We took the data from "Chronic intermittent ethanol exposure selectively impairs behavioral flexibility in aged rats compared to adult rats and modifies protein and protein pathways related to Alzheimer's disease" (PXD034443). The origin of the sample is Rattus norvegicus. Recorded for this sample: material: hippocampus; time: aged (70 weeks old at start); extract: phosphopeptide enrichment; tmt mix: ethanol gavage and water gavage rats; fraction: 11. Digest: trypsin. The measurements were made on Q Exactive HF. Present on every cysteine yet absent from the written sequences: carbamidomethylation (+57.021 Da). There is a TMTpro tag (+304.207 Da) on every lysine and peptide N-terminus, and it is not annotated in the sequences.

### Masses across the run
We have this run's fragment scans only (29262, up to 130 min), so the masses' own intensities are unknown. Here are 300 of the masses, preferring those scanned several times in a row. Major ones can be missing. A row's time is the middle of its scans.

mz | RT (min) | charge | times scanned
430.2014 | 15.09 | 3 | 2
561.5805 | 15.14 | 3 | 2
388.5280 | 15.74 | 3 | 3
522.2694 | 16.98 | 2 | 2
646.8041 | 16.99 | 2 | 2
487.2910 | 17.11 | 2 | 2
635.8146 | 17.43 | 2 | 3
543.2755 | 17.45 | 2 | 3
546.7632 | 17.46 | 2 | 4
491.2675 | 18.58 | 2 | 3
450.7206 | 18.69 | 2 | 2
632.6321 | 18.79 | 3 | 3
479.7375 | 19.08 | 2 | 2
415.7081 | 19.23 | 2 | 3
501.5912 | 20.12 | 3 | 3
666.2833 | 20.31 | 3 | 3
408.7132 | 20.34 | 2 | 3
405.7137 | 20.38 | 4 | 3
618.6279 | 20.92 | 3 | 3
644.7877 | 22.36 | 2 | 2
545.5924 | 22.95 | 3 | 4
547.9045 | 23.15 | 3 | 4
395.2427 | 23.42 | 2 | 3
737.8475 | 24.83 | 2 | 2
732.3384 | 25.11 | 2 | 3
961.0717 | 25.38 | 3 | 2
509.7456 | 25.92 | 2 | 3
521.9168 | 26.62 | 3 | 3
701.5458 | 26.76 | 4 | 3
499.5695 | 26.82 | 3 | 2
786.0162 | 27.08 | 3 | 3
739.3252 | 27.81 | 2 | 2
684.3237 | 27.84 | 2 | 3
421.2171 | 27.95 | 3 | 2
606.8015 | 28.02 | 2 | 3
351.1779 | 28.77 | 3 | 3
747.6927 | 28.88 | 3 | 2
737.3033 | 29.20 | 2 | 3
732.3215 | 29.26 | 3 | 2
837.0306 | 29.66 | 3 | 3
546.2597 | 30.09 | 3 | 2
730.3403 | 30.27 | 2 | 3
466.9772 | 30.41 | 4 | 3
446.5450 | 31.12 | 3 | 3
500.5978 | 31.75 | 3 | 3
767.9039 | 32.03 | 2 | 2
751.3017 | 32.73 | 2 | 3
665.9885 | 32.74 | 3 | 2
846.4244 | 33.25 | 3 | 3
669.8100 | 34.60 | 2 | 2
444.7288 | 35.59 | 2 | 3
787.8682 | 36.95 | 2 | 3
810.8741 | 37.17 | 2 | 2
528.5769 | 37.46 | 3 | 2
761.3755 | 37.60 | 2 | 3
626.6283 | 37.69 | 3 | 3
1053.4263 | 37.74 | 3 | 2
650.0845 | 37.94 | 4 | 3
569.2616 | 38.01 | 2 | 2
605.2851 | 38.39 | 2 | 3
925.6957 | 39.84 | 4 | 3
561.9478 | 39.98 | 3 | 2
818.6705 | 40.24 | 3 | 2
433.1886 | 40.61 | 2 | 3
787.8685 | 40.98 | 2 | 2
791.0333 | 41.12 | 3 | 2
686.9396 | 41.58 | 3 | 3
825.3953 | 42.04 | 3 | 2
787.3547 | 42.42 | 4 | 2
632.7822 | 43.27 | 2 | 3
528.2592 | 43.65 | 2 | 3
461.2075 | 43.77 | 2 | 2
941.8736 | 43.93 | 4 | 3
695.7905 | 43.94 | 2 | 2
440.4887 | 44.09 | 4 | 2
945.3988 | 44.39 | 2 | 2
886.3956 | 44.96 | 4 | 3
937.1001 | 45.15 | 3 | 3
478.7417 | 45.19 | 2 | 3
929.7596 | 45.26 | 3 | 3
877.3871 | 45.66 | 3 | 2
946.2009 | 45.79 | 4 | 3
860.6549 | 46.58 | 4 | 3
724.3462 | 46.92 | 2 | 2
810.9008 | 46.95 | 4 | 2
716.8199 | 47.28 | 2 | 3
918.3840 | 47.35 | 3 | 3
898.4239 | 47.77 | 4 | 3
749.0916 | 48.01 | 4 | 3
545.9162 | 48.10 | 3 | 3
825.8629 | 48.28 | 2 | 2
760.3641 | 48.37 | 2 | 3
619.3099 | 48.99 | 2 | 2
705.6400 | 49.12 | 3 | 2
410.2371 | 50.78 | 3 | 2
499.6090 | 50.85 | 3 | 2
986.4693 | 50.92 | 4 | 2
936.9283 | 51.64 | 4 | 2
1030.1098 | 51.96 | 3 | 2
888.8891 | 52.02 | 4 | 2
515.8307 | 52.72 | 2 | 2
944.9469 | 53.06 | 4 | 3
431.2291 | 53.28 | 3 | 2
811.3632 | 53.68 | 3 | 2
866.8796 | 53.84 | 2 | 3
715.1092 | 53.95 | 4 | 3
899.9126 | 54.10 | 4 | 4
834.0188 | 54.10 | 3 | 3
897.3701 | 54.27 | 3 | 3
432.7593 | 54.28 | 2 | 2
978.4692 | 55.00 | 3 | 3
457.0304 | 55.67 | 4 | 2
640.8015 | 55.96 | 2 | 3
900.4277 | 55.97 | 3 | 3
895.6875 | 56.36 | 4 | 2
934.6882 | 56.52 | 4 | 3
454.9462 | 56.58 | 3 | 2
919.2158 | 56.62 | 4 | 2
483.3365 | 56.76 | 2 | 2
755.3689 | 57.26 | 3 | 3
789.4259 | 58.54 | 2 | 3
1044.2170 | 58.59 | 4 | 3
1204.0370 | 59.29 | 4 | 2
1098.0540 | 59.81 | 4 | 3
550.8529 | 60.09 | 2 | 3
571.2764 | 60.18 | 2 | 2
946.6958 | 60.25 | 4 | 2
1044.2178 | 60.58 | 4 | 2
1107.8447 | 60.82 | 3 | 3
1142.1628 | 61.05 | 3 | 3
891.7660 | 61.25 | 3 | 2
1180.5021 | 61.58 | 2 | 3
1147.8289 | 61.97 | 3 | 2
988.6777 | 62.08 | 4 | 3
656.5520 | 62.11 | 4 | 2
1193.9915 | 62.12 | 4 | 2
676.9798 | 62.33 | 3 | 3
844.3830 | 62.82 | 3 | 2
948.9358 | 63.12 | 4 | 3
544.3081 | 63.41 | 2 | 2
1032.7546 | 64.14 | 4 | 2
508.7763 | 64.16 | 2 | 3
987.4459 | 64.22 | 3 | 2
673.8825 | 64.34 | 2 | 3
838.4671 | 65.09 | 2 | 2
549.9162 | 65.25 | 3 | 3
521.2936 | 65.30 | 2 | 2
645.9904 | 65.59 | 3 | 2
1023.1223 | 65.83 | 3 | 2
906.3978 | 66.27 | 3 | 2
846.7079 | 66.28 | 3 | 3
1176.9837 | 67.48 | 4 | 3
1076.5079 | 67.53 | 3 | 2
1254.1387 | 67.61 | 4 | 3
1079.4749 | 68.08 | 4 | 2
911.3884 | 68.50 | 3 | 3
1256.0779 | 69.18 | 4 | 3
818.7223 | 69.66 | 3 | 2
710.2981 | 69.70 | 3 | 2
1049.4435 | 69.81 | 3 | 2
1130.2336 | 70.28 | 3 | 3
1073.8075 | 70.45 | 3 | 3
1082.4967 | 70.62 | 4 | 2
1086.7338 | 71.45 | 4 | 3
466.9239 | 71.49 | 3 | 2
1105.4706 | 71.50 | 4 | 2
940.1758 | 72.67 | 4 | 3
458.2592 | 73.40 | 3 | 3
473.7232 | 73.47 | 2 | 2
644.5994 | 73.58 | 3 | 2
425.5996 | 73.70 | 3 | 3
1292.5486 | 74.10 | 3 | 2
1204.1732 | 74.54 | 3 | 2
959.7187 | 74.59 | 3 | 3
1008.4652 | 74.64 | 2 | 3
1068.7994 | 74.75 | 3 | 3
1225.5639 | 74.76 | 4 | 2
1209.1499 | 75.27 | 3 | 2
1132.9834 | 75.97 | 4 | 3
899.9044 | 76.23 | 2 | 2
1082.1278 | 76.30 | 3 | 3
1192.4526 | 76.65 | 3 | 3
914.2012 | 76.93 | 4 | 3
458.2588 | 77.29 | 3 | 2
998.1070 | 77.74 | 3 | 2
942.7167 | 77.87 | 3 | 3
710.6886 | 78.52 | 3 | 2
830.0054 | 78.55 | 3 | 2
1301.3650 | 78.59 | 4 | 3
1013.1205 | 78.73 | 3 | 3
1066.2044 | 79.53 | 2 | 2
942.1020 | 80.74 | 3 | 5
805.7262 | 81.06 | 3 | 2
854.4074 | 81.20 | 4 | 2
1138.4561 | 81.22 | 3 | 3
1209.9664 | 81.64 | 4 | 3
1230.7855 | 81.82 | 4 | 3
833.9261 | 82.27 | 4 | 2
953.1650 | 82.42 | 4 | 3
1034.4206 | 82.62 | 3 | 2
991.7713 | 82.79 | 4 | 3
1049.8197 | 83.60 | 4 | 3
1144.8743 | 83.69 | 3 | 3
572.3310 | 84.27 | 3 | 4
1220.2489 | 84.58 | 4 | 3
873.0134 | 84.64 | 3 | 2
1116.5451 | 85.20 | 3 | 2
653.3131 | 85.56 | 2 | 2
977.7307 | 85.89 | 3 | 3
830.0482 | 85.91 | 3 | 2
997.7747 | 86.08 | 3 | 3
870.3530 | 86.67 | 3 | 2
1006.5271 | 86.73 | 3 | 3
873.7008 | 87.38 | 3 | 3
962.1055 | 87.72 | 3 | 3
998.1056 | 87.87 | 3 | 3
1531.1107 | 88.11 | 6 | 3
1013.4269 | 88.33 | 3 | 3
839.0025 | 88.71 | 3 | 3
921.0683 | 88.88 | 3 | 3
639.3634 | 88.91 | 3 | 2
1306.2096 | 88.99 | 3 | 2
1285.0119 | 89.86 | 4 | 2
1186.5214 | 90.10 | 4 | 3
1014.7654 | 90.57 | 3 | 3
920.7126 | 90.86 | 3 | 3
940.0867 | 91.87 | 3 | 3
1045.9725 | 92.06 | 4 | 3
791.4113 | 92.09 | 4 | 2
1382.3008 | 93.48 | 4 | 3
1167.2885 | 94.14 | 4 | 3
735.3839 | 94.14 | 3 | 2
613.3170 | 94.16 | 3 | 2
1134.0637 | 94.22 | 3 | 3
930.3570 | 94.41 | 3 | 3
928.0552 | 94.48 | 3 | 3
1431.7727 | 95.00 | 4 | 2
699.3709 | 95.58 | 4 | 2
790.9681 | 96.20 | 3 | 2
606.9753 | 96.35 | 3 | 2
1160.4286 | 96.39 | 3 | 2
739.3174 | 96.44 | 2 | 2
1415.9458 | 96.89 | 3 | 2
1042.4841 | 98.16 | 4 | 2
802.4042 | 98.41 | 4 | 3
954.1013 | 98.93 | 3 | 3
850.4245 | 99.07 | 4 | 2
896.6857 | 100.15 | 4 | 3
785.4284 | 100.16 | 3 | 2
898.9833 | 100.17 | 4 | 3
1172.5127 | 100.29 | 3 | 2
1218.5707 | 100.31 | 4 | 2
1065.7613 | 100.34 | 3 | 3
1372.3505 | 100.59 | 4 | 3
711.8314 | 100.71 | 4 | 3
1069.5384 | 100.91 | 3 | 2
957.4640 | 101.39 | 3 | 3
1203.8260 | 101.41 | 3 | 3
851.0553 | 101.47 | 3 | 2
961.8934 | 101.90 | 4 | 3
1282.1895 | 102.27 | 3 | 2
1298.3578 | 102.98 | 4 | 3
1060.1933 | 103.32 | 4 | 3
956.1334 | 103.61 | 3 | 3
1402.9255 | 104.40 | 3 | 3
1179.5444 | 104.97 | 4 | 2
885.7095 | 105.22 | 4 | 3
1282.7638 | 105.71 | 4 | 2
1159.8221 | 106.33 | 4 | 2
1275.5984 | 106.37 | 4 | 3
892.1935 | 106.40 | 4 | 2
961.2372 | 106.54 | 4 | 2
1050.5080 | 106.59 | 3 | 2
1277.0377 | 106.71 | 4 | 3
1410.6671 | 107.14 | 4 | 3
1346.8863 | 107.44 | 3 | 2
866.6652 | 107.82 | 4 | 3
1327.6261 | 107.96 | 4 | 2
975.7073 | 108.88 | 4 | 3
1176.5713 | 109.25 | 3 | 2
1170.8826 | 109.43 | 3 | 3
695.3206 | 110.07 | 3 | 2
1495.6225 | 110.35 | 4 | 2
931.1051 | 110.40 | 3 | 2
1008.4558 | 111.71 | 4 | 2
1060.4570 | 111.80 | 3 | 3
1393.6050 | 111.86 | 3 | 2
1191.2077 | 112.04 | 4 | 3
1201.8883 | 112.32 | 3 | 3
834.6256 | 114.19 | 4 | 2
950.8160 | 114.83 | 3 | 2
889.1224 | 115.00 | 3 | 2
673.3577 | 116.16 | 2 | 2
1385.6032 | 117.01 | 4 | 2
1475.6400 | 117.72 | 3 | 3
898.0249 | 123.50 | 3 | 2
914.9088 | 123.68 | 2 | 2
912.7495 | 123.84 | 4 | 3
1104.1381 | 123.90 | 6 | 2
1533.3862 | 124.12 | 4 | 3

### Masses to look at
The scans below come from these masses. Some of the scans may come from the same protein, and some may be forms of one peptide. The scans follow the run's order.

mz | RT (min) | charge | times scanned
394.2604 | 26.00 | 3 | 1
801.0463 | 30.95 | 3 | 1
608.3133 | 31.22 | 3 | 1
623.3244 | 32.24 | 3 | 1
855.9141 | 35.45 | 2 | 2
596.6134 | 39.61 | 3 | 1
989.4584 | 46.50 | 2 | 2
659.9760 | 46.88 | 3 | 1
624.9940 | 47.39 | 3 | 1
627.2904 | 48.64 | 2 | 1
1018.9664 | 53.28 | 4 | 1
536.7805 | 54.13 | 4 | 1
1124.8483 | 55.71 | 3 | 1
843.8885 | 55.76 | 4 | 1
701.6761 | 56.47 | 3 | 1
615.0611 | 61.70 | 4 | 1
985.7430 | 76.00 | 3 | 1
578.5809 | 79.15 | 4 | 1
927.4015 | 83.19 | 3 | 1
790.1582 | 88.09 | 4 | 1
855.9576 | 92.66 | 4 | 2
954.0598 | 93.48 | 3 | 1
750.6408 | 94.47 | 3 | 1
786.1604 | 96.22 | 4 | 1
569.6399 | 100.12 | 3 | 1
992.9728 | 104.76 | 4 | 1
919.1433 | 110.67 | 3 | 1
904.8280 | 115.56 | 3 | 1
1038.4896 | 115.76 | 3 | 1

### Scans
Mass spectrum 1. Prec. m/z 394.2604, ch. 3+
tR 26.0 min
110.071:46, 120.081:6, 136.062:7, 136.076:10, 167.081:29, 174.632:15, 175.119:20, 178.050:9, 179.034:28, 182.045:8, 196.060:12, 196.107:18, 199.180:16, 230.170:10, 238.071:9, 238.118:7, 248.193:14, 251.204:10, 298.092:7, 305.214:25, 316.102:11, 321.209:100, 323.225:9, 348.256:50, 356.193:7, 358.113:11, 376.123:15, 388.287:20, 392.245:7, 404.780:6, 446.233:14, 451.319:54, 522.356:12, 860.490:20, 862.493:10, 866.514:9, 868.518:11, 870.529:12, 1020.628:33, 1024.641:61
Sequence: unassigned

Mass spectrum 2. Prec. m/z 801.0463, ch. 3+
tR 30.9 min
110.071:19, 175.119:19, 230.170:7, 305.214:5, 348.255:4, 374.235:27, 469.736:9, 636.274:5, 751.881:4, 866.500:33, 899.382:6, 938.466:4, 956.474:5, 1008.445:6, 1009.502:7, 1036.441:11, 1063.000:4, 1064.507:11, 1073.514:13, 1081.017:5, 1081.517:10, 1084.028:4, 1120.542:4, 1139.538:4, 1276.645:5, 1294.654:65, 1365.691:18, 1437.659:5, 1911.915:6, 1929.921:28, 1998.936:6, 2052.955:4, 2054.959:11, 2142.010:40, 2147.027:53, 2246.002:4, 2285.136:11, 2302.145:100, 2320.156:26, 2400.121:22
Sequence: S[+79.9663]PSGGEHAPSEDSGKDR
Probability: 90%
What each peak is: 175.119 -> y1; 866.500 -> y5; 1294.654 -> y9; 1365.691 -> y10; 751.881 -> y11++; 1929.921 -> y16; 899.382 -> b6; 1036.441 -> b7; 1276.645 -> y9-H2O; 1911.915 -> y16-H2O; 938.466 -> b7-H3PO4; 469.736 -> b7-H3PO4++; 1009.502 -> b8-H3PO4; 1437.659 -> b12-H3PO4; 1008.445 -> a7; 110.071 -> Imm-H; 305.214 -> intact tag

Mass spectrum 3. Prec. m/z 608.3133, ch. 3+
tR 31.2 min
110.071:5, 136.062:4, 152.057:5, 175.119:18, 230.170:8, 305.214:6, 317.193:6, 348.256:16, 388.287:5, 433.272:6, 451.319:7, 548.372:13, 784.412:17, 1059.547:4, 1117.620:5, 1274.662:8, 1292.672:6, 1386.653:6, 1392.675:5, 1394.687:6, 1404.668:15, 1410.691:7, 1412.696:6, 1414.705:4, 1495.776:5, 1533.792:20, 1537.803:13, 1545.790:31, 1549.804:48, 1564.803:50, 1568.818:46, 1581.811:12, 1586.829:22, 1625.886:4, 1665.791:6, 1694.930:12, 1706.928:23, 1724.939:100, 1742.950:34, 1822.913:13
Sequence: QS[+79.9663]SEEKEAAR
Probability: 55%
Other possibilities: QSS[+79.9663]EEKEAAR (prob. 35%)
The fragments leave the site open.
What each peak is (first sequence): 175.119 -> y1; 317.193 -> y3; 433.272 -> b1; 1292.672 -> y9-H3PO4; 1822.913 -> precursor; 305.214 -> intact tag

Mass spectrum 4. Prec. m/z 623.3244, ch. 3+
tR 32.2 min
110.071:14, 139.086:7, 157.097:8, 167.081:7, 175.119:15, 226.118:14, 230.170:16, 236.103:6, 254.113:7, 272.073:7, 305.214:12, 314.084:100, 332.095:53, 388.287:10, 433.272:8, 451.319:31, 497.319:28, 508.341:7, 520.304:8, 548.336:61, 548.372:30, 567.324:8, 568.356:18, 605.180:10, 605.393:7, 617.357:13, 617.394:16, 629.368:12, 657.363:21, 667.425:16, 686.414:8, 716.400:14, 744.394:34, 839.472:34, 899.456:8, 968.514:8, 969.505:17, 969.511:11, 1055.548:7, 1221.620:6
Sequence: QSHSPQPSS[+79.9663]PK
Probability: 90%
Other possibilities: QSHSPQPS[+79.9663]SPK (prob. 10%)
The fragments leave the site open.
What each peak is (first sequence): 451.319 -> y1; 548.372 -> y2; 899.456 -> y5; 433.272 -> b1; 520.304 -> b2; 657.363 -> b3; 744.394 -> b4; 969.505 -> b6; 617.394 -> y3-H3PO4; 629.368 -> a3; 716.400 -> a4; 110.071 -> Imm-H; 305.214 -> intact tag

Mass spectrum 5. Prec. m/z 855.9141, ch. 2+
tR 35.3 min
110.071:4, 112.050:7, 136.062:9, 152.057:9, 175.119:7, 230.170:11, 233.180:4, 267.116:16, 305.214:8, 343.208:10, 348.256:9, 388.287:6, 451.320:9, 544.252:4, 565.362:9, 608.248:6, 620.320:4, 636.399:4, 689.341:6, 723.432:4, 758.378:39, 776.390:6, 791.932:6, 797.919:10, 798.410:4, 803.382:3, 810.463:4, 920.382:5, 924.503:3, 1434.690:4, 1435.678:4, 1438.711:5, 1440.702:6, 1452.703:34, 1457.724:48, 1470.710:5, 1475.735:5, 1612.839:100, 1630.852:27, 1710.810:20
Sequence: GEES[+79.9663]NSSANK
Probability: 90%
What each peak is: 451.320 -> y1; 565.362 -> y2; 636.399 -> y3; 723.432 -> y4; 810.463 -> y5; 924.503 -> y6; 620.320 -> b3; 689.341 -> b4-H3PO4; 803.382 -> b5-H3PO4; 1710.810 -> precursor; 305.214 -> intact tag

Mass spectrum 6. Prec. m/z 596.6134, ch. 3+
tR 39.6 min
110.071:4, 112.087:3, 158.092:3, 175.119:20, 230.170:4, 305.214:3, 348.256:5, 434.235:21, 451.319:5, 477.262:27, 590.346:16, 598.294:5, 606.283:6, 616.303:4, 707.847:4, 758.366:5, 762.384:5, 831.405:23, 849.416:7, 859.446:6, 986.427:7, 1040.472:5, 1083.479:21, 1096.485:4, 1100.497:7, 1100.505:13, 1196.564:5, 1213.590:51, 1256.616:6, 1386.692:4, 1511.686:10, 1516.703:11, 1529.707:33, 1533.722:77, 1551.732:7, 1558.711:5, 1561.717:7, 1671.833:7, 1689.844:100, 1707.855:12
Sequence: GDLPGDS[+79.9663]RGDSATR
Probability: 99%
What each peak is: 175.119 -> y1; 434.235 -> y4; 606.283 -> y6; 762.384 -> y7; 477.262 -> b2; 590.346 -> b3; 859.446 -> b6; 158.092 -> y1-NH3; 831.405 -> y8-H3PO4; 1100.505 -> y11-H3PO4; 1213.590 -> y12-H3PO4; 1256.616 -> b10-H3PO4; 707.847 -> b12-H3PO4++; 758.366 -> b13-H3PO4++; 112.087 -> Imm-R-NH3; 305.214 -> intact tag

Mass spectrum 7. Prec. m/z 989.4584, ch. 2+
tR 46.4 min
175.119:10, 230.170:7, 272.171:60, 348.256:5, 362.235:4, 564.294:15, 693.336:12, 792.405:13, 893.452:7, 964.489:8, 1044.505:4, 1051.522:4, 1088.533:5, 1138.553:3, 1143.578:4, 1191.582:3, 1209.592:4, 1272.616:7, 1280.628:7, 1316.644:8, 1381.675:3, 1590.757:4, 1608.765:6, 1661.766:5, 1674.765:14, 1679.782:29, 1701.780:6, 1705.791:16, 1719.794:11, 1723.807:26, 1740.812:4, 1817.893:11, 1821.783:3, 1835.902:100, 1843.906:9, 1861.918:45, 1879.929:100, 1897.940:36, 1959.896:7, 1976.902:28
Sequence: GSDEVTASSAATGTS[+79.9663]PR
Probability: 95%
What each peak is: 175.119 -> y1; 272.171 -> y2; 362.235 -> b1; 564.294 -> b3; 693.336 -> b4; 792.405 -> b5; 893.452 -> b6; 964.489 -> b7; 1051.522 -> b8; 1138.553 -> b9; 1209.592 -> b10; 1280.628 -> b11; 1381.675 -> b12; 1088.533 -> y12-H3PO4; 1316.644 -> y14-H3PO4; 1191.582 -> b10-H2O; 1608.765 -> b15-H3PO4

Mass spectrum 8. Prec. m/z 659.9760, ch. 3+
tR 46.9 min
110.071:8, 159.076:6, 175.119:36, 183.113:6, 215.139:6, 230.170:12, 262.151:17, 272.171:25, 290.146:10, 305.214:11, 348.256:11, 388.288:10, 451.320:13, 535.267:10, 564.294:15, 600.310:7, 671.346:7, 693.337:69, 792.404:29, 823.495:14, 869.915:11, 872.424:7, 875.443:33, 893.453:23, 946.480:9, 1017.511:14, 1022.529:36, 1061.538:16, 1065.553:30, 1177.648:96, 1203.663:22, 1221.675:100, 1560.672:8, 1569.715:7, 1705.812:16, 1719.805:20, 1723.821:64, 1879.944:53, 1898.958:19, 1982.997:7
Same neutral mass as scan 7, at another charge. Recurring here: that scan's b3, b4, b5, b6, y1 and y2.
Sequence: GSDEVTASSAATGTS[+79.9663]PR
Probability: 60%
Other possibilities: GSDEVTASSAATGT[+79.9663]SPR (prob. 20%); GSDEVTASSAAT[+79.9663]GTSPR (prob. 15%)
The fragments leave the site open.
What each peak is (first sequence): 175.119 -> y1; 272.171 -> y2; 564.294 -> b3; 693.337 -> b4; 792.404 -> b5; 893.453 -> b6; 600.310 -> y6-H3PO4; 671.346 -> y7-H3PO4; 875.443 -> b6-H2O; 946.480 -> b7-H2O; 1705.812 -> b16-H3PO4; 305.214 -> intact tag

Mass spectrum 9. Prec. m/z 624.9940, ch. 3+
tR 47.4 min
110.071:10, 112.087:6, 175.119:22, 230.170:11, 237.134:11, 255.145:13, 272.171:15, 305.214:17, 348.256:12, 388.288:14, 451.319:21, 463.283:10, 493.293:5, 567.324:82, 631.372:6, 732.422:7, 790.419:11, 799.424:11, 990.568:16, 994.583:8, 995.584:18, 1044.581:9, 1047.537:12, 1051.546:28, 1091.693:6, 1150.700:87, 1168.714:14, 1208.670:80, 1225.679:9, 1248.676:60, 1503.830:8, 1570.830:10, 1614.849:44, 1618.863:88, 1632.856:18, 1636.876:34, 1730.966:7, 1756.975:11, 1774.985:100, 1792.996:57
Sequence: SAPATPRPGS[+79.9663]PPTPR
Probability: 99%
What each peak is: 175.119 -> y1; 272.171 -> y2; 567.324 -> y5; 463.283 -> b2; 631.372 -> b4; 732.422 -> b5; 493.293 -> b7++; 255.145 -> y2-NH3; 790.419 -> y8-H3PO4; 1208.670 -> b10-H3PO4; 1503.830 -> b13-H3PO4; 112.087 -> Imm-R-NH3; 305.214 -> intact tag

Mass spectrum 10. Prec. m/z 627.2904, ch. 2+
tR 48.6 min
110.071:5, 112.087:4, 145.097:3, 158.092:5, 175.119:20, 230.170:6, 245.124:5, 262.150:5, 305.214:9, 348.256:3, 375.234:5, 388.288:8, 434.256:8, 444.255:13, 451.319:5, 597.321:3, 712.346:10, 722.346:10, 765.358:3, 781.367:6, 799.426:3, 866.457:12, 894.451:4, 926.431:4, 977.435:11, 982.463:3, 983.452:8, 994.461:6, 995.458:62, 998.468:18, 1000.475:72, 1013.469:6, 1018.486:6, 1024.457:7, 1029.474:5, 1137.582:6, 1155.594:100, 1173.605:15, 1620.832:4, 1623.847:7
Sequence: EYDS[+79.9663]ISR
Probability: 99%
What each peak is: 175.119 -> y1; 262.150 -> y2; 375.234 -> y3; 434.256 -> b1; 597.321 -> b2; 712.346 -> b3; 158.092 -> y1-NH3; 245.124 -> y2-NH3; 444.255 -> y4-H3PO4; 722.346 -> y6-H3PO4; 781.367 -> b4-H3PO4; 894.451 -> b5-H3PO4; 112.087 -> Imm-R-NH3; 305.214 -> intact tag

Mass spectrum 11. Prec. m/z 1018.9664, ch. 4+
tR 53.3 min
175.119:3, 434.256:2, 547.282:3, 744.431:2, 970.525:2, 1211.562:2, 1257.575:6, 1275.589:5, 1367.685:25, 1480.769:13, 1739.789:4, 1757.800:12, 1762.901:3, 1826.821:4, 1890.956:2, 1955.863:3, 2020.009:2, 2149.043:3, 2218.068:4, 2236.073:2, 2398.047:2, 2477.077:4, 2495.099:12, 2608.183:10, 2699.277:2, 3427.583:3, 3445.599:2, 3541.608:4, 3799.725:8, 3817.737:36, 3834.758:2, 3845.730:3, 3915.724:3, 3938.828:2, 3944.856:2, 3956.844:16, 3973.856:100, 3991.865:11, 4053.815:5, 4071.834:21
Sequence: EGPRPEQGPDIPGQQEES[+79.9663]PQQEPSSERGDSVGER
Probability: 85%
What each peak is: 175.119 -> y1; 547.282 -> y5; 1275.589 -> y12; 1757.800 -> y16; 434.256 -> b1; 744.431 -> b4; 970.525 -> b6; 1367.685 -> b10; 1480.769 -> b11; 1762.901 -> b14; 1890.956 -> b15; 2020.009 -> b16; 2149.043 -> b17; 1257.575 -> y12-H2O; 1739.789 -> y16-H2O; 1826.821 -> y17-H3PO4; 1955.863 -> y18-H3PO4; 2398.047 -> y22-H3PO4; 2495.099 -> y23-H3PO4; 2608.183 -> y24-H3PO4; 3541.608 -> y33-H3PO4; 2218.068 -> b18-H3PO4

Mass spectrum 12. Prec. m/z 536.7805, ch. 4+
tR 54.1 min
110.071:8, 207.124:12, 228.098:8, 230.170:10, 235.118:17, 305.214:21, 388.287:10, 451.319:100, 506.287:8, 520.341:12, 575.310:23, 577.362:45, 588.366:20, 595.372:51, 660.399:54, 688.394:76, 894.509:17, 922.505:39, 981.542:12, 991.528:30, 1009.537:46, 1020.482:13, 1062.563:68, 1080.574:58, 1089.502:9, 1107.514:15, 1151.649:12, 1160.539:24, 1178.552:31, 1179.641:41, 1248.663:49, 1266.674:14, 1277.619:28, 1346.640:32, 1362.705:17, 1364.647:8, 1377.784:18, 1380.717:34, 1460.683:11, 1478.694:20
Sequence: SNS[+79.9663]LPHSAVSNAGSK
Probability: 99%
What each peak is: 451.319 -> y1; 595.372 -> y3; 506.287 -> b2; 1020.482 -> b6; 1107.514 -> b7; 1178.552 -> b8; 1277.619 -> b9; 1364.647 -> b10; 1478.694 -> b11; 520.341 -> y2-H2O; 577.362 -> y3-H2O; 575.310 -> b3-H3PO4; 688.394 -> b4-H3PO4; 922.505 -> b6-H3PO4; 1009.537 -> b7-H3PO4; 1089.502 -> b7-H2O; 1080.574 -> b8-H3PO4; 1160.539 -> b8-H2O; 1179.641 -> b9-H3PO4; 1266.674 -> b10-H3PO4; 1346.640 -> b10-H2O; 1380.717 -> b11-H3PO4; 1460.683 -> b11-H2O; 207.124 -> int PH-CO; 235.118 -> int PH; 110.071 -> Imm-H; 305.214 -> intact tag

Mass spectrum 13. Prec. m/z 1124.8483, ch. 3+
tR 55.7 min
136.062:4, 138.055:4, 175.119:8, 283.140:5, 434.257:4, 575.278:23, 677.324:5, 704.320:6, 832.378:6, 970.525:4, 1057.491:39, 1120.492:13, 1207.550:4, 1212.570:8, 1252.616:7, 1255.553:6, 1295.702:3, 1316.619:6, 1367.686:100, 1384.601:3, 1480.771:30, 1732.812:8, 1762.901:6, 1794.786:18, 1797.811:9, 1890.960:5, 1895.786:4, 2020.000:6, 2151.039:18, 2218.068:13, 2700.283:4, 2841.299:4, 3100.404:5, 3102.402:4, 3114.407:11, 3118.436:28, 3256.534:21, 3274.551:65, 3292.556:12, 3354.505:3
Against scan 11, this peptide measures about 700.31 Da lighter. Recurring here: that scan's b1, b6, b10, b11, b14, b15, b16 and y1. Moved by the same mass: scan 11's y12 to 575.278 (y5 here), y16 to 1057.491 (y9 here).
Sequence: EGPRPEQGPDIPGQQEES[+79.9663]PQQEPSSER
Probability: 90%
What each peak is: 175.119 -> y1; 575.278 -> y5; 704.320 -> y6; 832.378 -> y7; 1057.491 -> y9; 434.257 -> b1; 970.525 -> b6; 1367.686 -> b10; 1480.771 -> b11; 1762.901 -> b14; 1890.960 -> b15; 2020.000 -> b16; 1255.553 -> y11-H3PO4; 1384.601 -> y12-H3PO4; 1794.786 -> y16-H3PO4; 2841.299 -> y26-H3PO4; 2218.068 -> b18-H3PO4; 2700.283 -> b22-H3PO4; 283.140 -> int QGP

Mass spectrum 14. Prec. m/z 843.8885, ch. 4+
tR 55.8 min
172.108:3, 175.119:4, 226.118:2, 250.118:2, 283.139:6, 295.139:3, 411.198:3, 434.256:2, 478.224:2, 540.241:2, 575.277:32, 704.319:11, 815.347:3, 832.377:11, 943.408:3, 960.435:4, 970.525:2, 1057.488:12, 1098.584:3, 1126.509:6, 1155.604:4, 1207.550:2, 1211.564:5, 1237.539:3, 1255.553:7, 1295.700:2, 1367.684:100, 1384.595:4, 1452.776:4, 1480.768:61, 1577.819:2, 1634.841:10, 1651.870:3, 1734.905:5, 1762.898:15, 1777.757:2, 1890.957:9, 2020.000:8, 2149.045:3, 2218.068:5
The same neutral mass as scan 13, at another charge and at about the same time. Shared peaks include scan 13's b14, b15, b16, y1, y5, y6, y7 and y9.
Sequence: EGPRPEQGPDIPGQQEES[+79.9663]PQQEPSSER
Probability: 99%
What each peak is: 175.119 -> y1; 478.224 -> y4; 575.277 -> y5; 704.319 -> y6; 832.377 -> y7; 960.435 -> y8; 1057.488 -> y9; 434.256 -> b1; 970.525 -> b6; 1098.584 -> b7; 1155.604 -> b8; 1367.684 -> b10; 1480.768 -> b11; 1577.819 -> b12; 1634.841 -> b13; 1762.898 -> b14; 1890.957 -> b15; 2020.000 -> b16; 2149.045 -> b17; 815.347 -> y7-NH3; 943.408 -> y8-NH3; 1126.509 -> y10-H3PO4; 1255.553 -> y11-H3PO4; 1384.595 -> y12-H3PO4; 2218.068 -> b18-H3PO4; 1452.776 -> a11; 1734.905 -> a14; 226.118 -> int PQ; 283.139 -> int QGP; 411.198 -> int PGQQ; 540.241 -> int PGQQE

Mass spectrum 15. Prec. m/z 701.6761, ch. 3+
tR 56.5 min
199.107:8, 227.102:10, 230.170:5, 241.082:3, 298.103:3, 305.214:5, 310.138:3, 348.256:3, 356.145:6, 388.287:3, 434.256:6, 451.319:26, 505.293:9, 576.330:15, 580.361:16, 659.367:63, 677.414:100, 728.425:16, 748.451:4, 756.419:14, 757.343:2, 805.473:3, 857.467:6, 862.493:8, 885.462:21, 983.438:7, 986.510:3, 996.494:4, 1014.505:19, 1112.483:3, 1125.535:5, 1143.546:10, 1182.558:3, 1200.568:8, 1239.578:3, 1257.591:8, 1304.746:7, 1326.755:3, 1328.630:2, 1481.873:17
Sequence: EAAT[+79.9663]PEEEGGAPEK
Probability: 99%
What each peak is: 451.319 -> y1; 580.361 -> y2; 677.414 -> y3; 748.451 -> y4; 805.473 -> y5; 862.493 -> y6; 434.256 -> b1; 505.293 -> b2; 576.330 -> b3; 757.343 -> b4; 983.438 -> b6; 1112.483 -> b7; 659.367 -> b4-H3PO4; 756.419 -> b5-H3PO4; 885.462 -> b6-H3PO4; 1014.505 -> b7-H3PO4; 1143.546 -> b8-H3PO4; 1200.568 -> b9-H3PO4; 1257.591 -> b10-H3PO4; 1328.630 -> b11-H3PO4; 199.107 -> int PE-CO; 227.102 -> int PE; 356.145 -> int PEE; 305.214 -> intact tag

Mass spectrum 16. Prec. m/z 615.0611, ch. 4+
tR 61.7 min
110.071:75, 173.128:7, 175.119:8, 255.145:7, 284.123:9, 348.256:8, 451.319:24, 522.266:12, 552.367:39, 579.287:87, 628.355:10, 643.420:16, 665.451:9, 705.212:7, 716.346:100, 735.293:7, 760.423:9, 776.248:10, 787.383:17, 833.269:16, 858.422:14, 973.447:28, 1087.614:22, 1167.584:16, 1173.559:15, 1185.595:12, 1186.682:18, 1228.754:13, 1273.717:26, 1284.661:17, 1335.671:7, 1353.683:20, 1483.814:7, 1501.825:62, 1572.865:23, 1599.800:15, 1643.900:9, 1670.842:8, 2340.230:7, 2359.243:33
Sequence: RIS[+79.9663]QTSQVSIDAAHGYSPR
Probability: 60%
Other possibilities: RISQT[+79.9663]SQVSIDAAHGYSPR (prob. 25%); RISQTS[+79.9663]QVSIDAAHGYSPR (prob. 10%)
The fragments leave the site open.
What each peak is (first sequence): 175.119 -> y1; 522.266 -> y4; 579.287 -> y5; 716.346 -> y6; 787.383 -> y7; 858.422 -> y8; 973.447 -> y9; 1173.559 -> y11; 1185.595 -> b7; 1284.661 -> b8; 1599.800 -> b11; 1670.842 -> b12; 255.145 -> y2-NH3; 643.420 -> b3-H3PO4; 1087.614 -> b7-H3PO4; 1167.584 -> b7-H2O; 1186.682 -> b8-H3PO4; 1273.717 -> b9-H3PO4; 1353.683 -> b9-H2O; 1501.825 -> b11-H3PO4; 1572.865 -> b12-H3PO4; 1643.900 -> b13-H3PO4; 110.071 -> Imm-H

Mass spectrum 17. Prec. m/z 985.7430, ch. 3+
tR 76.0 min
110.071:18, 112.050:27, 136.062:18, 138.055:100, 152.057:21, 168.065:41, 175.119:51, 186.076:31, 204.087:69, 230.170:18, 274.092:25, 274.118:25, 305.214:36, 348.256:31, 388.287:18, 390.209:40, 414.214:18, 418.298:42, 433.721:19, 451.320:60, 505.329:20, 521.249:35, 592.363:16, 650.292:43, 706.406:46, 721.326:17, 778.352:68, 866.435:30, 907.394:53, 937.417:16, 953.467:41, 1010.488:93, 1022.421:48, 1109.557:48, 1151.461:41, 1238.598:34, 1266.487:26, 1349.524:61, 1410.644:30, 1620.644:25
Sequence: not identified

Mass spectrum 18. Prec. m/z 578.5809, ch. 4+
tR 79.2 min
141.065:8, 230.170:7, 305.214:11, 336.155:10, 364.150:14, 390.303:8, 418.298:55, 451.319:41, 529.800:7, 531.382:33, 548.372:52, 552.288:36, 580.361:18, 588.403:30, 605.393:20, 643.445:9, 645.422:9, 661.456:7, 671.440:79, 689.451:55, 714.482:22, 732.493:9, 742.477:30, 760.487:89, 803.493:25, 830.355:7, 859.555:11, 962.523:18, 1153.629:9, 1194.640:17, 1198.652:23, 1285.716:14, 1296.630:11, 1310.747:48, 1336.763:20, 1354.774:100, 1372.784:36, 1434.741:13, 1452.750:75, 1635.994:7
Sequence: LIGTAVPQRTS[+79.9663]PTGPK
Probability: 85%
Other possibilities: LIGTAVPQRT[+79.9663]SPTGPK (prob. 10%)
The fragments leave the site open.
What each peak is (first sequence): 451.319 -> y1; 548.372 -> y2; 605.393 -> y3; 803.493 -> y5; 1452.750 -> y10; 418.298 -> b1; 531.382 -> b2; 588.403 -> b3; 689.451 -> b4; 760.487 -> b5; 859.555 -> b6; 1354.774 -> y10-H3PO4; 1434.741 -> y10-H2O; 671.440 -> b4-H2O; 742.477 -> b5-H2O; 390.303 -> a1; 661.456 -> a4; 732.493 -> a5; 305.214 -> intact tag

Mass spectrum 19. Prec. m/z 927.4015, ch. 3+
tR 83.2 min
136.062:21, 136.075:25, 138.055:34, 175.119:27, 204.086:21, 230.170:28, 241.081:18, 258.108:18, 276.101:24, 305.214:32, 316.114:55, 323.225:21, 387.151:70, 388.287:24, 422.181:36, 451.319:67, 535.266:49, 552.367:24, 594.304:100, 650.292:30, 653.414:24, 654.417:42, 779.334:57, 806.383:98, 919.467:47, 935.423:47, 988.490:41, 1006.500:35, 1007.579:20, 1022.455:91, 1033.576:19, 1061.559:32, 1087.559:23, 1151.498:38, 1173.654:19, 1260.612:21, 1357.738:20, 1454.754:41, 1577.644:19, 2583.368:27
Sequence: SSDPDLSVNS[+79.9663]DQESGVEDLSCR
Probability: 95%
What each peak is: 175.119 -> y1; 422.181 -> y3; 535.266 -> y4; 650.292 -> y5; 779.334 -> y6; 935.423 -> y8; 1022.455 -> y9; 1151.498 -> y10; 594.304 -> b3; 806.383 -> b5; 919.467 -> b6; 1006.500 -> b7; 1577.644 -> y14-H3PO4; 988.490 -> b7-H2O; 1087.559 -> b8-H2O; 258.108 -> int QE; 305.214 -> intact tag

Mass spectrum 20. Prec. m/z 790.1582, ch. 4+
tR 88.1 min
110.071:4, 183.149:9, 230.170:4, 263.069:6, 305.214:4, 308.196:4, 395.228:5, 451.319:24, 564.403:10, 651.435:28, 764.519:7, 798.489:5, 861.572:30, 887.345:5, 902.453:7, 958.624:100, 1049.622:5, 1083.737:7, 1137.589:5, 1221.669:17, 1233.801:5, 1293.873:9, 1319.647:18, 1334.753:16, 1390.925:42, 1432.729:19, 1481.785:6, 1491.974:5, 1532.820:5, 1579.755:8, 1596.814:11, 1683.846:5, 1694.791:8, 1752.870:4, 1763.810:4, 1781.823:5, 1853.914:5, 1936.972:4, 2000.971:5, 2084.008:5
Sequence: KAGS[+79.9663]DGDIM[+15.9949]DSSTETPPISIK
Probability: 99%
What each peak is: 451.319 -> y1; 564.403 -> y2; 651.435 -> y3; 764.519 -> y4; 861.572 -> y5; 958.624 -> y6; 1319.647 -> b7; 1432.729 -> b8; 1579.755 -> b9; 1694.791 -> b10; 1781.823 -> b11; 1936.972 -> y15-NH3; 1049.622 -> b5-H3PO4; 1221.669 -> b7-H3PO4; 1334.753 -> b8-H3PO4; 1481.785 -> b9-H3PO4; 1596.814 -> b10-H3PO4; 1683.846 -> b11-H3PO4; 1763.810 -> b11-H2O; 2000.971 -> b14-H3PO4; 263.069 -> int M[+15.9949]D; 308.196 -> int PPI; 395.228 -> int PPIS; 305.214 -> intact tag

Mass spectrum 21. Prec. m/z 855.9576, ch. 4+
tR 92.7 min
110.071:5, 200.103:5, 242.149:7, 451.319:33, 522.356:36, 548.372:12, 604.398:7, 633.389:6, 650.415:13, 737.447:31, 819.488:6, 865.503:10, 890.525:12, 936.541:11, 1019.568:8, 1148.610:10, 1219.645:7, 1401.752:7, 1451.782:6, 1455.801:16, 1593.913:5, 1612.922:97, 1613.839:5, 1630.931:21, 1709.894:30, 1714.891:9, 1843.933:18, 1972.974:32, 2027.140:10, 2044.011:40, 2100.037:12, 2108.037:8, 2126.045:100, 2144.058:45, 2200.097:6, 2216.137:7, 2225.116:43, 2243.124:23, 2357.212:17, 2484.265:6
Sequence: SVLSQAEEATVGHTEEATVIQAQSQAK
Probability: 99%
What each peak is: 451.319 -> y1; 522.356 -> y2; 650.415 -> y3; 737.447 -> y4; 865.503 -> y5; 936.541 -> y6; 604.398 -> b3; 819.488 -> b5; 890.525 -> b6; 1019.568 -> b7; 1148.610 -> b8; 1219.645 -> b9; 1613.839 -> b13; 1714.891 -> b14; 1843.933 -> b15; 1972.974 -> b16; 2044.011 -> b17; 2357.212 -> b20; 633.389 -> y3-NH3; 1401.752 -> b11-H2O; 200.103 -> int QA; 242.149 -> int IQ; 110.071 -> Imm-H

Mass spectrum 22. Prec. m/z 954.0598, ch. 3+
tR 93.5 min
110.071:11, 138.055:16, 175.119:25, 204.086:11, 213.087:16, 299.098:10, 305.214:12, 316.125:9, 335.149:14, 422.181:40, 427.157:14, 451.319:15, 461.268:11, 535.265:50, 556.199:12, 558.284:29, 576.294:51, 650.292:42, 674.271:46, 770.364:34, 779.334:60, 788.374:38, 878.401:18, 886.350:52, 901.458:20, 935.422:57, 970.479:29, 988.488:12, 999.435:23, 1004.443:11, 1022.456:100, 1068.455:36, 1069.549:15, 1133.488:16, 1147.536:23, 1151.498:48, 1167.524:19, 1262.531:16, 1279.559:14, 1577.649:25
Sequence: SS[+79.9663]DPDLSVNS[+79.9663]DQESGVEDLSCR
Probability: 45%
Other possibilities: S[+79.9663]SDPDLSVNS[+79.9663]DQESGVEDLSCR (prob. 25%); SS[+79.9663]DPDLS[+79.9663]VNSDQESGVEDLSCR (prob. 20%); S[+79.9663]SDPDLS[+79.9663]VNSDQESGVEDLSCR (prob. 10%)
The fragments leave the site open.
What each peak is (first sequence): 175.119 -> y1; 335.149 -> y2; 422.181 -> y3; 535.265 -> y4; 650.292 -> y5; 779.334 -> y6; 878.401 -> y7; 935.422 -> y8; 1022.456 -> y9; 1151.498 -> y10; 1279.559 -> y11; 674.271 -> b3; 886.350 -> b5; 999.435 -> b6; 1004.443 -> y9-H2O; 1133.488 -> y10-H2O; 1262.531 -> y11-NH3; 1577.649 -> y14-H3PO4; 461.268 -> b2-H3PO4; 576.294 -> b3-H3PO4; 788.374 -> b5-H3PO4; 901.458 -> b6-H3PO4; 988.488 -> b7-H3PO4; 1068.455 -> b7-H2O; 1167.524 -> b8-H2O; 213.087 -> int DP; 305.214 -> intact tag

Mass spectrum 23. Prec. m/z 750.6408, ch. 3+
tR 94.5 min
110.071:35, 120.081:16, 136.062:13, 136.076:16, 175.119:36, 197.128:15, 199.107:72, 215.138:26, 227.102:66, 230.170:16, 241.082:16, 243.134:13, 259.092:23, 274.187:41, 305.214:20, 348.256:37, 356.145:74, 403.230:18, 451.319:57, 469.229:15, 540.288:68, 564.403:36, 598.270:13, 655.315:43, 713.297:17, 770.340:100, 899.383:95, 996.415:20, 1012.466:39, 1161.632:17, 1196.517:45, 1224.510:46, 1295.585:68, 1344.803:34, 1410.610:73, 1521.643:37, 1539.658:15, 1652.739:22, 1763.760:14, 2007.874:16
Sequence: no peptide assigned

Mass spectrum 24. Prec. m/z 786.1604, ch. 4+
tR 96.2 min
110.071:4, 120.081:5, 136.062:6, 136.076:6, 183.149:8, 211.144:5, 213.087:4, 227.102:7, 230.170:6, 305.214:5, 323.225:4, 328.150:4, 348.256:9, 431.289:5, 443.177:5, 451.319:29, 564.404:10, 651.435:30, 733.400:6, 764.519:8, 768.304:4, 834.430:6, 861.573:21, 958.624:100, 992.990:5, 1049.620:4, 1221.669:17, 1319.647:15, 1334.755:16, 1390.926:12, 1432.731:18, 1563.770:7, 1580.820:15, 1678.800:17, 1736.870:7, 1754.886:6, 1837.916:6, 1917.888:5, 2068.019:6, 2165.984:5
Compared with scan 20, the neutral mass is about 15.99 Da lighter. Recurring here: scan 20's b7, b8, y1, y2, y3, y4, y5 and y6. Shifted by that mass: scan 20's b9 to 1563.770, b10 to 1678.800.
Sequence: KAGS[+79.9663]DGDIMDSSTETPPISIK
Probability: 99%
What each peak is: 451.319 -> y1; 564.404 -> y2; 651.435 -> y3; 764.519 -> y4; 861.573 -> y5; 431.289 -> y5++; 958.624 -> y6; 1319.647 -> b7; 1432.731 -> b8; 1563.770 -> b9; 1678.800 -> b10; 1049.620 -> b5-H3PO4; 1221.669 -> b7-H3PO4; 1334.755 -> b8-H3PO4; 733.400 -> b9-H3PO4++; 1580.820 -> b10-H3PO4; 834.430 -> b11-H3PO4++; 1754.886 -> b12-H3PO4; 992.990 -> b14-H3PO4++; 2165.984 -> b15-H2O; 183.149 -> int PI-CO; 211.144 -> int PI; 328.150 -> int ETP; 305.214 -> intact tag

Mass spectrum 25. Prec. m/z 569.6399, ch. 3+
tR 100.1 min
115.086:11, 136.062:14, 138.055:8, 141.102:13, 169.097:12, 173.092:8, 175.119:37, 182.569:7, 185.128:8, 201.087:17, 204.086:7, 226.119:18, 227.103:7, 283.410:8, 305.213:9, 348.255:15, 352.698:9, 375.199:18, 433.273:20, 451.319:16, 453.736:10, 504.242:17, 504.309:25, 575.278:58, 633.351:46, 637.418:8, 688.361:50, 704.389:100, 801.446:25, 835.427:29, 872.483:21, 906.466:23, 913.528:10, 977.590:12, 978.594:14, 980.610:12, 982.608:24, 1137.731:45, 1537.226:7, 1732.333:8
Sequence: QAEAMALLAEAER
Probability: 99%
What each peak is: 175.119 -> y1; 375.199 -> y3; 504.242 -> y4; 575.278 -> y5; 688.361 -> y6; 801.446 -> y7; 872.483 -> y8; 433.273 -> b1; 504.309 -> b2; 633.351 -> b3; 704.389 -> b4; 835.427 -> b5; 906.466 -> b6; 173.092 -> int AE-CO; 185.128 -> int AL; 201.087 -> int AE; 305.213 -> intact tag

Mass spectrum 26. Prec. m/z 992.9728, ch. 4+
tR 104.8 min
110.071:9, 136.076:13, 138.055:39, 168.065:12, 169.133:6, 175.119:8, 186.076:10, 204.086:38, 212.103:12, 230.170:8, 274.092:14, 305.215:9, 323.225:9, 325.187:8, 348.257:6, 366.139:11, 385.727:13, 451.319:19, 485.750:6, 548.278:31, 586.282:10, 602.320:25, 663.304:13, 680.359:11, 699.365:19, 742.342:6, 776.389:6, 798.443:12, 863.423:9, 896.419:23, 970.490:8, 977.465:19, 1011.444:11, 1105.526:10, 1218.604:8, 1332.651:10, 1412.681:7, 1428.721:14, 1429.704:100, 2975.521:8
Sequence: GNGS[+79.9663]PVNGSSQLGNSTPSLSSNIPNLQNSLN[+0.9840]GTSAGR
Probability: 90%
What each peak is: 175.119 -> y1; 548.278 -> y6; 663.304 -> y7; 776.389 -> y8; 863.423 -> y9; 977.465 -> y10; 1105.526 -> y11; 1218.604 -> y12; 1332.651 -> y13; 1429.704 -> y14; 896.419 -> b6; 1412.681 -> y14-NH3; 602.320 -> b4-H3PO4; 798.443 -> b6-H3PO4; 212.103 -> int PN; 325.187 -> int NIP; 586.282 -> int PSLSSN; 305.215 -> intact tag

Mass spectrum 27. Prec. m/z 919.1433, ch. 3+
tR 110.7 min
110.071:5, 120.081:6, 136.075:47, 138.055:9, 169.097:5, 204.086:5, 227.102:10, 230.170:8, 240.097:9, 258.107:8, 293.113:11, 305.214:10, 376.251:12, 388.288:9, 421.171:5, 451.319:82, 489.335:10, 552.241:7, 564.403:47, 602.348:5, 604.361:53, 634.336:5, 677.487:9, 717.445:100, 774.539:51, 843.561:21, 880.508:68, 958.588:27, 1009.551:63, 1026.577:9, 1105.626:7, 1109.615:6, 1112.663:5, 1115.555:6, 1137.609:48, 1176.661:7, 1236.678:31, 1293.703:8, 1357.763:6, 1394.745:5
Sequence: AIDIYEQVGTSAM[+15.9949]DS[+79.9663]PLLK
Probability: 99%
What each peak is: 451.319 -> y1; 564.403 -> y2; 677.487 -> y3; 774.539 -> y4; 376.251 -> b1; 489.335 -> b2; 604.361 -> b3; 717.445 -> b4; 880.508 -> b5; 1009.551 -> b6; 1137.609 -> b7; 1236.678 -> b8; 1293.703 -> b9; 1394.745 -> b10; 843.561 -> y5-H3PO4; 958.588 -> y6-H3PO4; 1105.626 -> y7-H3PO4; 1176.661 -> y8-H3PO4; 1109.615 -> a7; 240.097 -> int EQ-H2O; 258.107 -> int EQ; 293.113 -> int YE; 421.171 -> int YEQ; 136.075 -> Imm-Y; 305.214 -> intact tag

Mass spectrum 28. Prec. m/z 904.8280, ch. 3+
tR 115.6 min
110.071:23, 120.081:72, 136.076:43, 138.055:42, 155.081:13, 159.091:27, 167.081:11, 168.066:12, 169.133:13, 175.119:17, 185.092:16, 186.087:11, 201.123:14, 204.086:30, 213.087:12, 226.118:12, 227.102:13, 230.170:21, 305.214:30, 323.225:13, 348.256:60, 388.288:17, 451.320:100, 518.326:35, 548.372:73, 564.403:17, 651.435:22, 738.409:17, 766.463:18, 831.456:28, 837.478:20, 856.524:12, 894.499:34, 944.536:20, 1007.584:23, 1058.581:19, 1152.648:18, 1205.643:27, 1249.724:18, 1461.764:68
Sequence: NVPTDINFANAVSDALDSLK
Probability: 99%
What each peak is: 451.320 -> y1; 564.403 -> y2; 651.435 -> y3; 766.463 -> y4; 1152.648 -> y8; 518.326 -> b2; 831.456 -> b5; 944.536 -> b6; 1058.581 -> b7; 1205.643 -> b8; 1461.764 -> b11; 186.087 -> int AN; 201.123 -> int SL; 120.081 -> Imm-F; 305.214 -> intact tag

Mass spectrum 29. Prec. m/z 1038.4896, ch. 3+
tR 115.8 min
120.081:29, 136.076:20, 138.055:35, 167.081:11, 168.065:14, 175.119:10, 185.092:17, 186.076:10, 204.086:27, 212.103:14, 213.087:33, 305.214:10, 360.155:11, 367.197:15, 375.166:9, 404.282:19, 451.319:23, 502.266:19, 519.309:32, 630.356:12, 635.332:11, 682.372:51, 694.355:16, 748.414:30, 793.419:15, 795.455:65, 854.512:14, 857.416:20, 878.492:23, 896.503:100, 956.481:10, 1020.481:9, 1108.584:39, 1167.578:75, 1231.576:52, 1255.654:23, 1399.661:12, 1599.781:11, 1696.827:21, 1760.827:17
Sequence: VDYLTPDFPSLS[+79.9663]YPNYYTLM[+15.9949]TGR
Probability: 55%
Other possibilities: VDYLTPDFPS[+79.9663]LSYPNYYTLM[+15.9949]TGR (prob. 40%)
The fragments leave the site open.
What each peak is (first sequence): 175.119 -> y1; 694.355 -> y6; 857.416 -> y7; 1020.481 -> y8; 1231.576 -> y10; 404.282 -> b1; 519.309 -> b2; 682.372 -> b3; 795.455 -> b4; 896.503 -> b5; 1108.584 -> b7; 1255.654 -> b8; 630.356 -> y6-CH4SO; 793.419 -> y7-CH4SO; 956.481 -> y8-CH4SO; 1167.578 -> y10-CH4SO; 1760.827 -> y15-H3PO4; 878.492 -> b5-H2O; 167.081 -> int PS-H2O; 185.092 -> int PS; 212.103 -> int PN; 213.087 -> int PD; 360.155 -> int PDF; 375.166 -> int YPN; 120.081 -> Imm-F; 136.076 -> Imm-Y; 305.214 -> intact tag

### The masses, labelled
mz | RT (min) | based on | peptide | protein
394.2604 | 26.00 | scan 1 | no label | -
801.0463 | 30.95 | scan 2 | S[+79.9663]PSGGEHAPSEDSGKDR | Mtmr7
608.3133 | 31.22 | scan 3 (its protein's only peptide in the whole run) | QS[+79.9663]SEEKEAAR (site uncertain) | Gnaz (rests on one peptide)
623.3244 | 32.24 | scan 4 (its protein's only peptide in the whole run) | QSHSPQPSS[+79.9663]PK (site uncertain) | Jph1 (rests on one peptide)
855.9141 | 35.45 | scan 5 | GEES[+79.9663]NSSANK | Napa
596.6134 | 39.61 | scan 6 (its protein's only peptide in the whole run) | GDLPGDS[+79.9663]RGDSATR | Fga (rests on one peptide)
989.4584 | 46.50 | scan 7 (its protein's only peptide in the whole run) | GSDEVTASSAATGTS[+79.9663]PR | Cast (rests on one peptide)
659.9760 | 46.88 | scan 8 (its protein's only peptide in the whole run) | GSDEVTASSAATGTS[+79.9663]PR (site uncertain) | Cast (rests on one peptide)
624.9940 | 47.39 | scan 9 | SAPATPRPGS[+79.9663]PPTPR | non-specific serine/threonine protein kinase (A6JB87)
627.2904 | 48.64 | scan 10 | EYDS[+79.9663]ISR | Napa
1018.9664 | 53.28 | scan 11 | EGPRPEQGPDIPGQQEES[+79.9663]PQQEPSSERGDSVGER | non-specific serine/threonine protein kinase (A6JB87)
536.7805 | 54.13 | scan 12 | SNS[+79.9663]LPHSAVSNAGSK | Wdr20
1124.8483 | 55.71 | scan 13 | EGPRPEQGPDIPGQQEES[+79.9663]PQQEPSSER | non-specific serine/threonine protein kinase (A6JB87)
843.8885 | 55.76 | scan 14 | EGPRPEQGPDIPGQQEES[+79.9663]PQQEPSSER | non-specific serine/threonine protein kinase (A6JB87)
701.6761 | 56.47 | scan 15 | EAAT[+79.9663]PEEEGGAPEK | Ryr2
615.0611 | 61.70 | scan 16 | RIS[+79.9663]QTSQVSIDAAHGYSPR (site uncertain) | Ryr2
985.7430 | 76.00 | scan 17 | no label | -
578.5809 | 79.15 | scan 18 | LIGTAVPQRTS[+79.9663]PTGPK (site uncertain) | Mapre3
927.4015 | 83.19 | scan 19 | SSDPDLSVNS[+79.9663]DQESGVEDLSCR | Mtmr7
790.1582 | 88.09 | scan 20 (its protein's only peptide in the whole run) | KAGS[+79.9663]DGDIM[+15.9949]DSSTETPPISIK | Carmil2 (rests on one peptide)
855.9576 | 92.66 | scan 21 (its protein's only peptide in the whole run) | SVLSQAEEATVGHTEEATVIQAQSQAK | Akap5 (rests on one peptide)
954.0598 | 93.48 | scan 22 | SS[+79.9663]DPDLSVNS[+79.9663]DQESGVEDLSCR (site uncertain) | Mtmr7
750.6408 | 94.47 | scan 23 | no label | -
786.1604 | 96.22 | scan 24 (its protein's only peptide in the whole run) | KAGS[+79.9663]DGDIMDSSTETPPISIK | Carmil2 (rests on one peptide)
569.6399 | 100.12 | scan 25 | QAEAMALLAEAER | Napa
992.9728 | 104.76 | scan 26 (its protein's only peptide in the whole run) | GNGS[+79.9663]PVNGSSQLGNSTPSLSSNIPNLQNSLN[+0.9840]GTSAGR | Nucleoporin SEH1 (A6IXW2) (rests on one peptide)
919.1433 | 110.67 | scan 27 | AIDIYEQVGTSAM[+15.9949]DS[+79.9663]PLLK | Napa
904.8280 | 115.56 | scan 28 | NVPTDINFANAVSDALDSLK | Enpp6
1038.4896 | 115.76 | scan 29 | VDYLTPDFPSLS[+79.9663]YPNYYTLM[+15.9949]TGR (site uncertain) | Enpp6

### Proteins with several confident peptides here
- Scans 2, 19 and 22: 2 peptides of Myotubularin related protein 7 (Mtmr7, A0A8I6GGY0). These scans cover residues 636-674 of its 684 residues.
- Scans 5, 10, 25 and 27: 4 peptides of Alpha-soluble NSF attachment protein (Napa, P54921). These scans cover residues 7-19, 154-163, 181-199 and 265-271 of its 295 residues.
- Scans 9, 11, 13 and 14: 3 peptides of non-specific serine/threonine protein kinase (rCG_54042, A6JB87). These scans cover residues 705-719 and 772-805 of its 1234 residues.
- Scans 15 and 16: 2 peptides of Ryanodine receptor 2 (Ryr2, B0LPN4). These scans cover residues 1847-1860 and 2798-2816 of its 4955 residues.
- Scans 28 and 29: 2 peptides of Glycerophosphocholine cholinephosphodiesterase ENPP6 (Enpp6, B0BND0). These scans cover residues 60-82 and 159-178 of its 440 residues.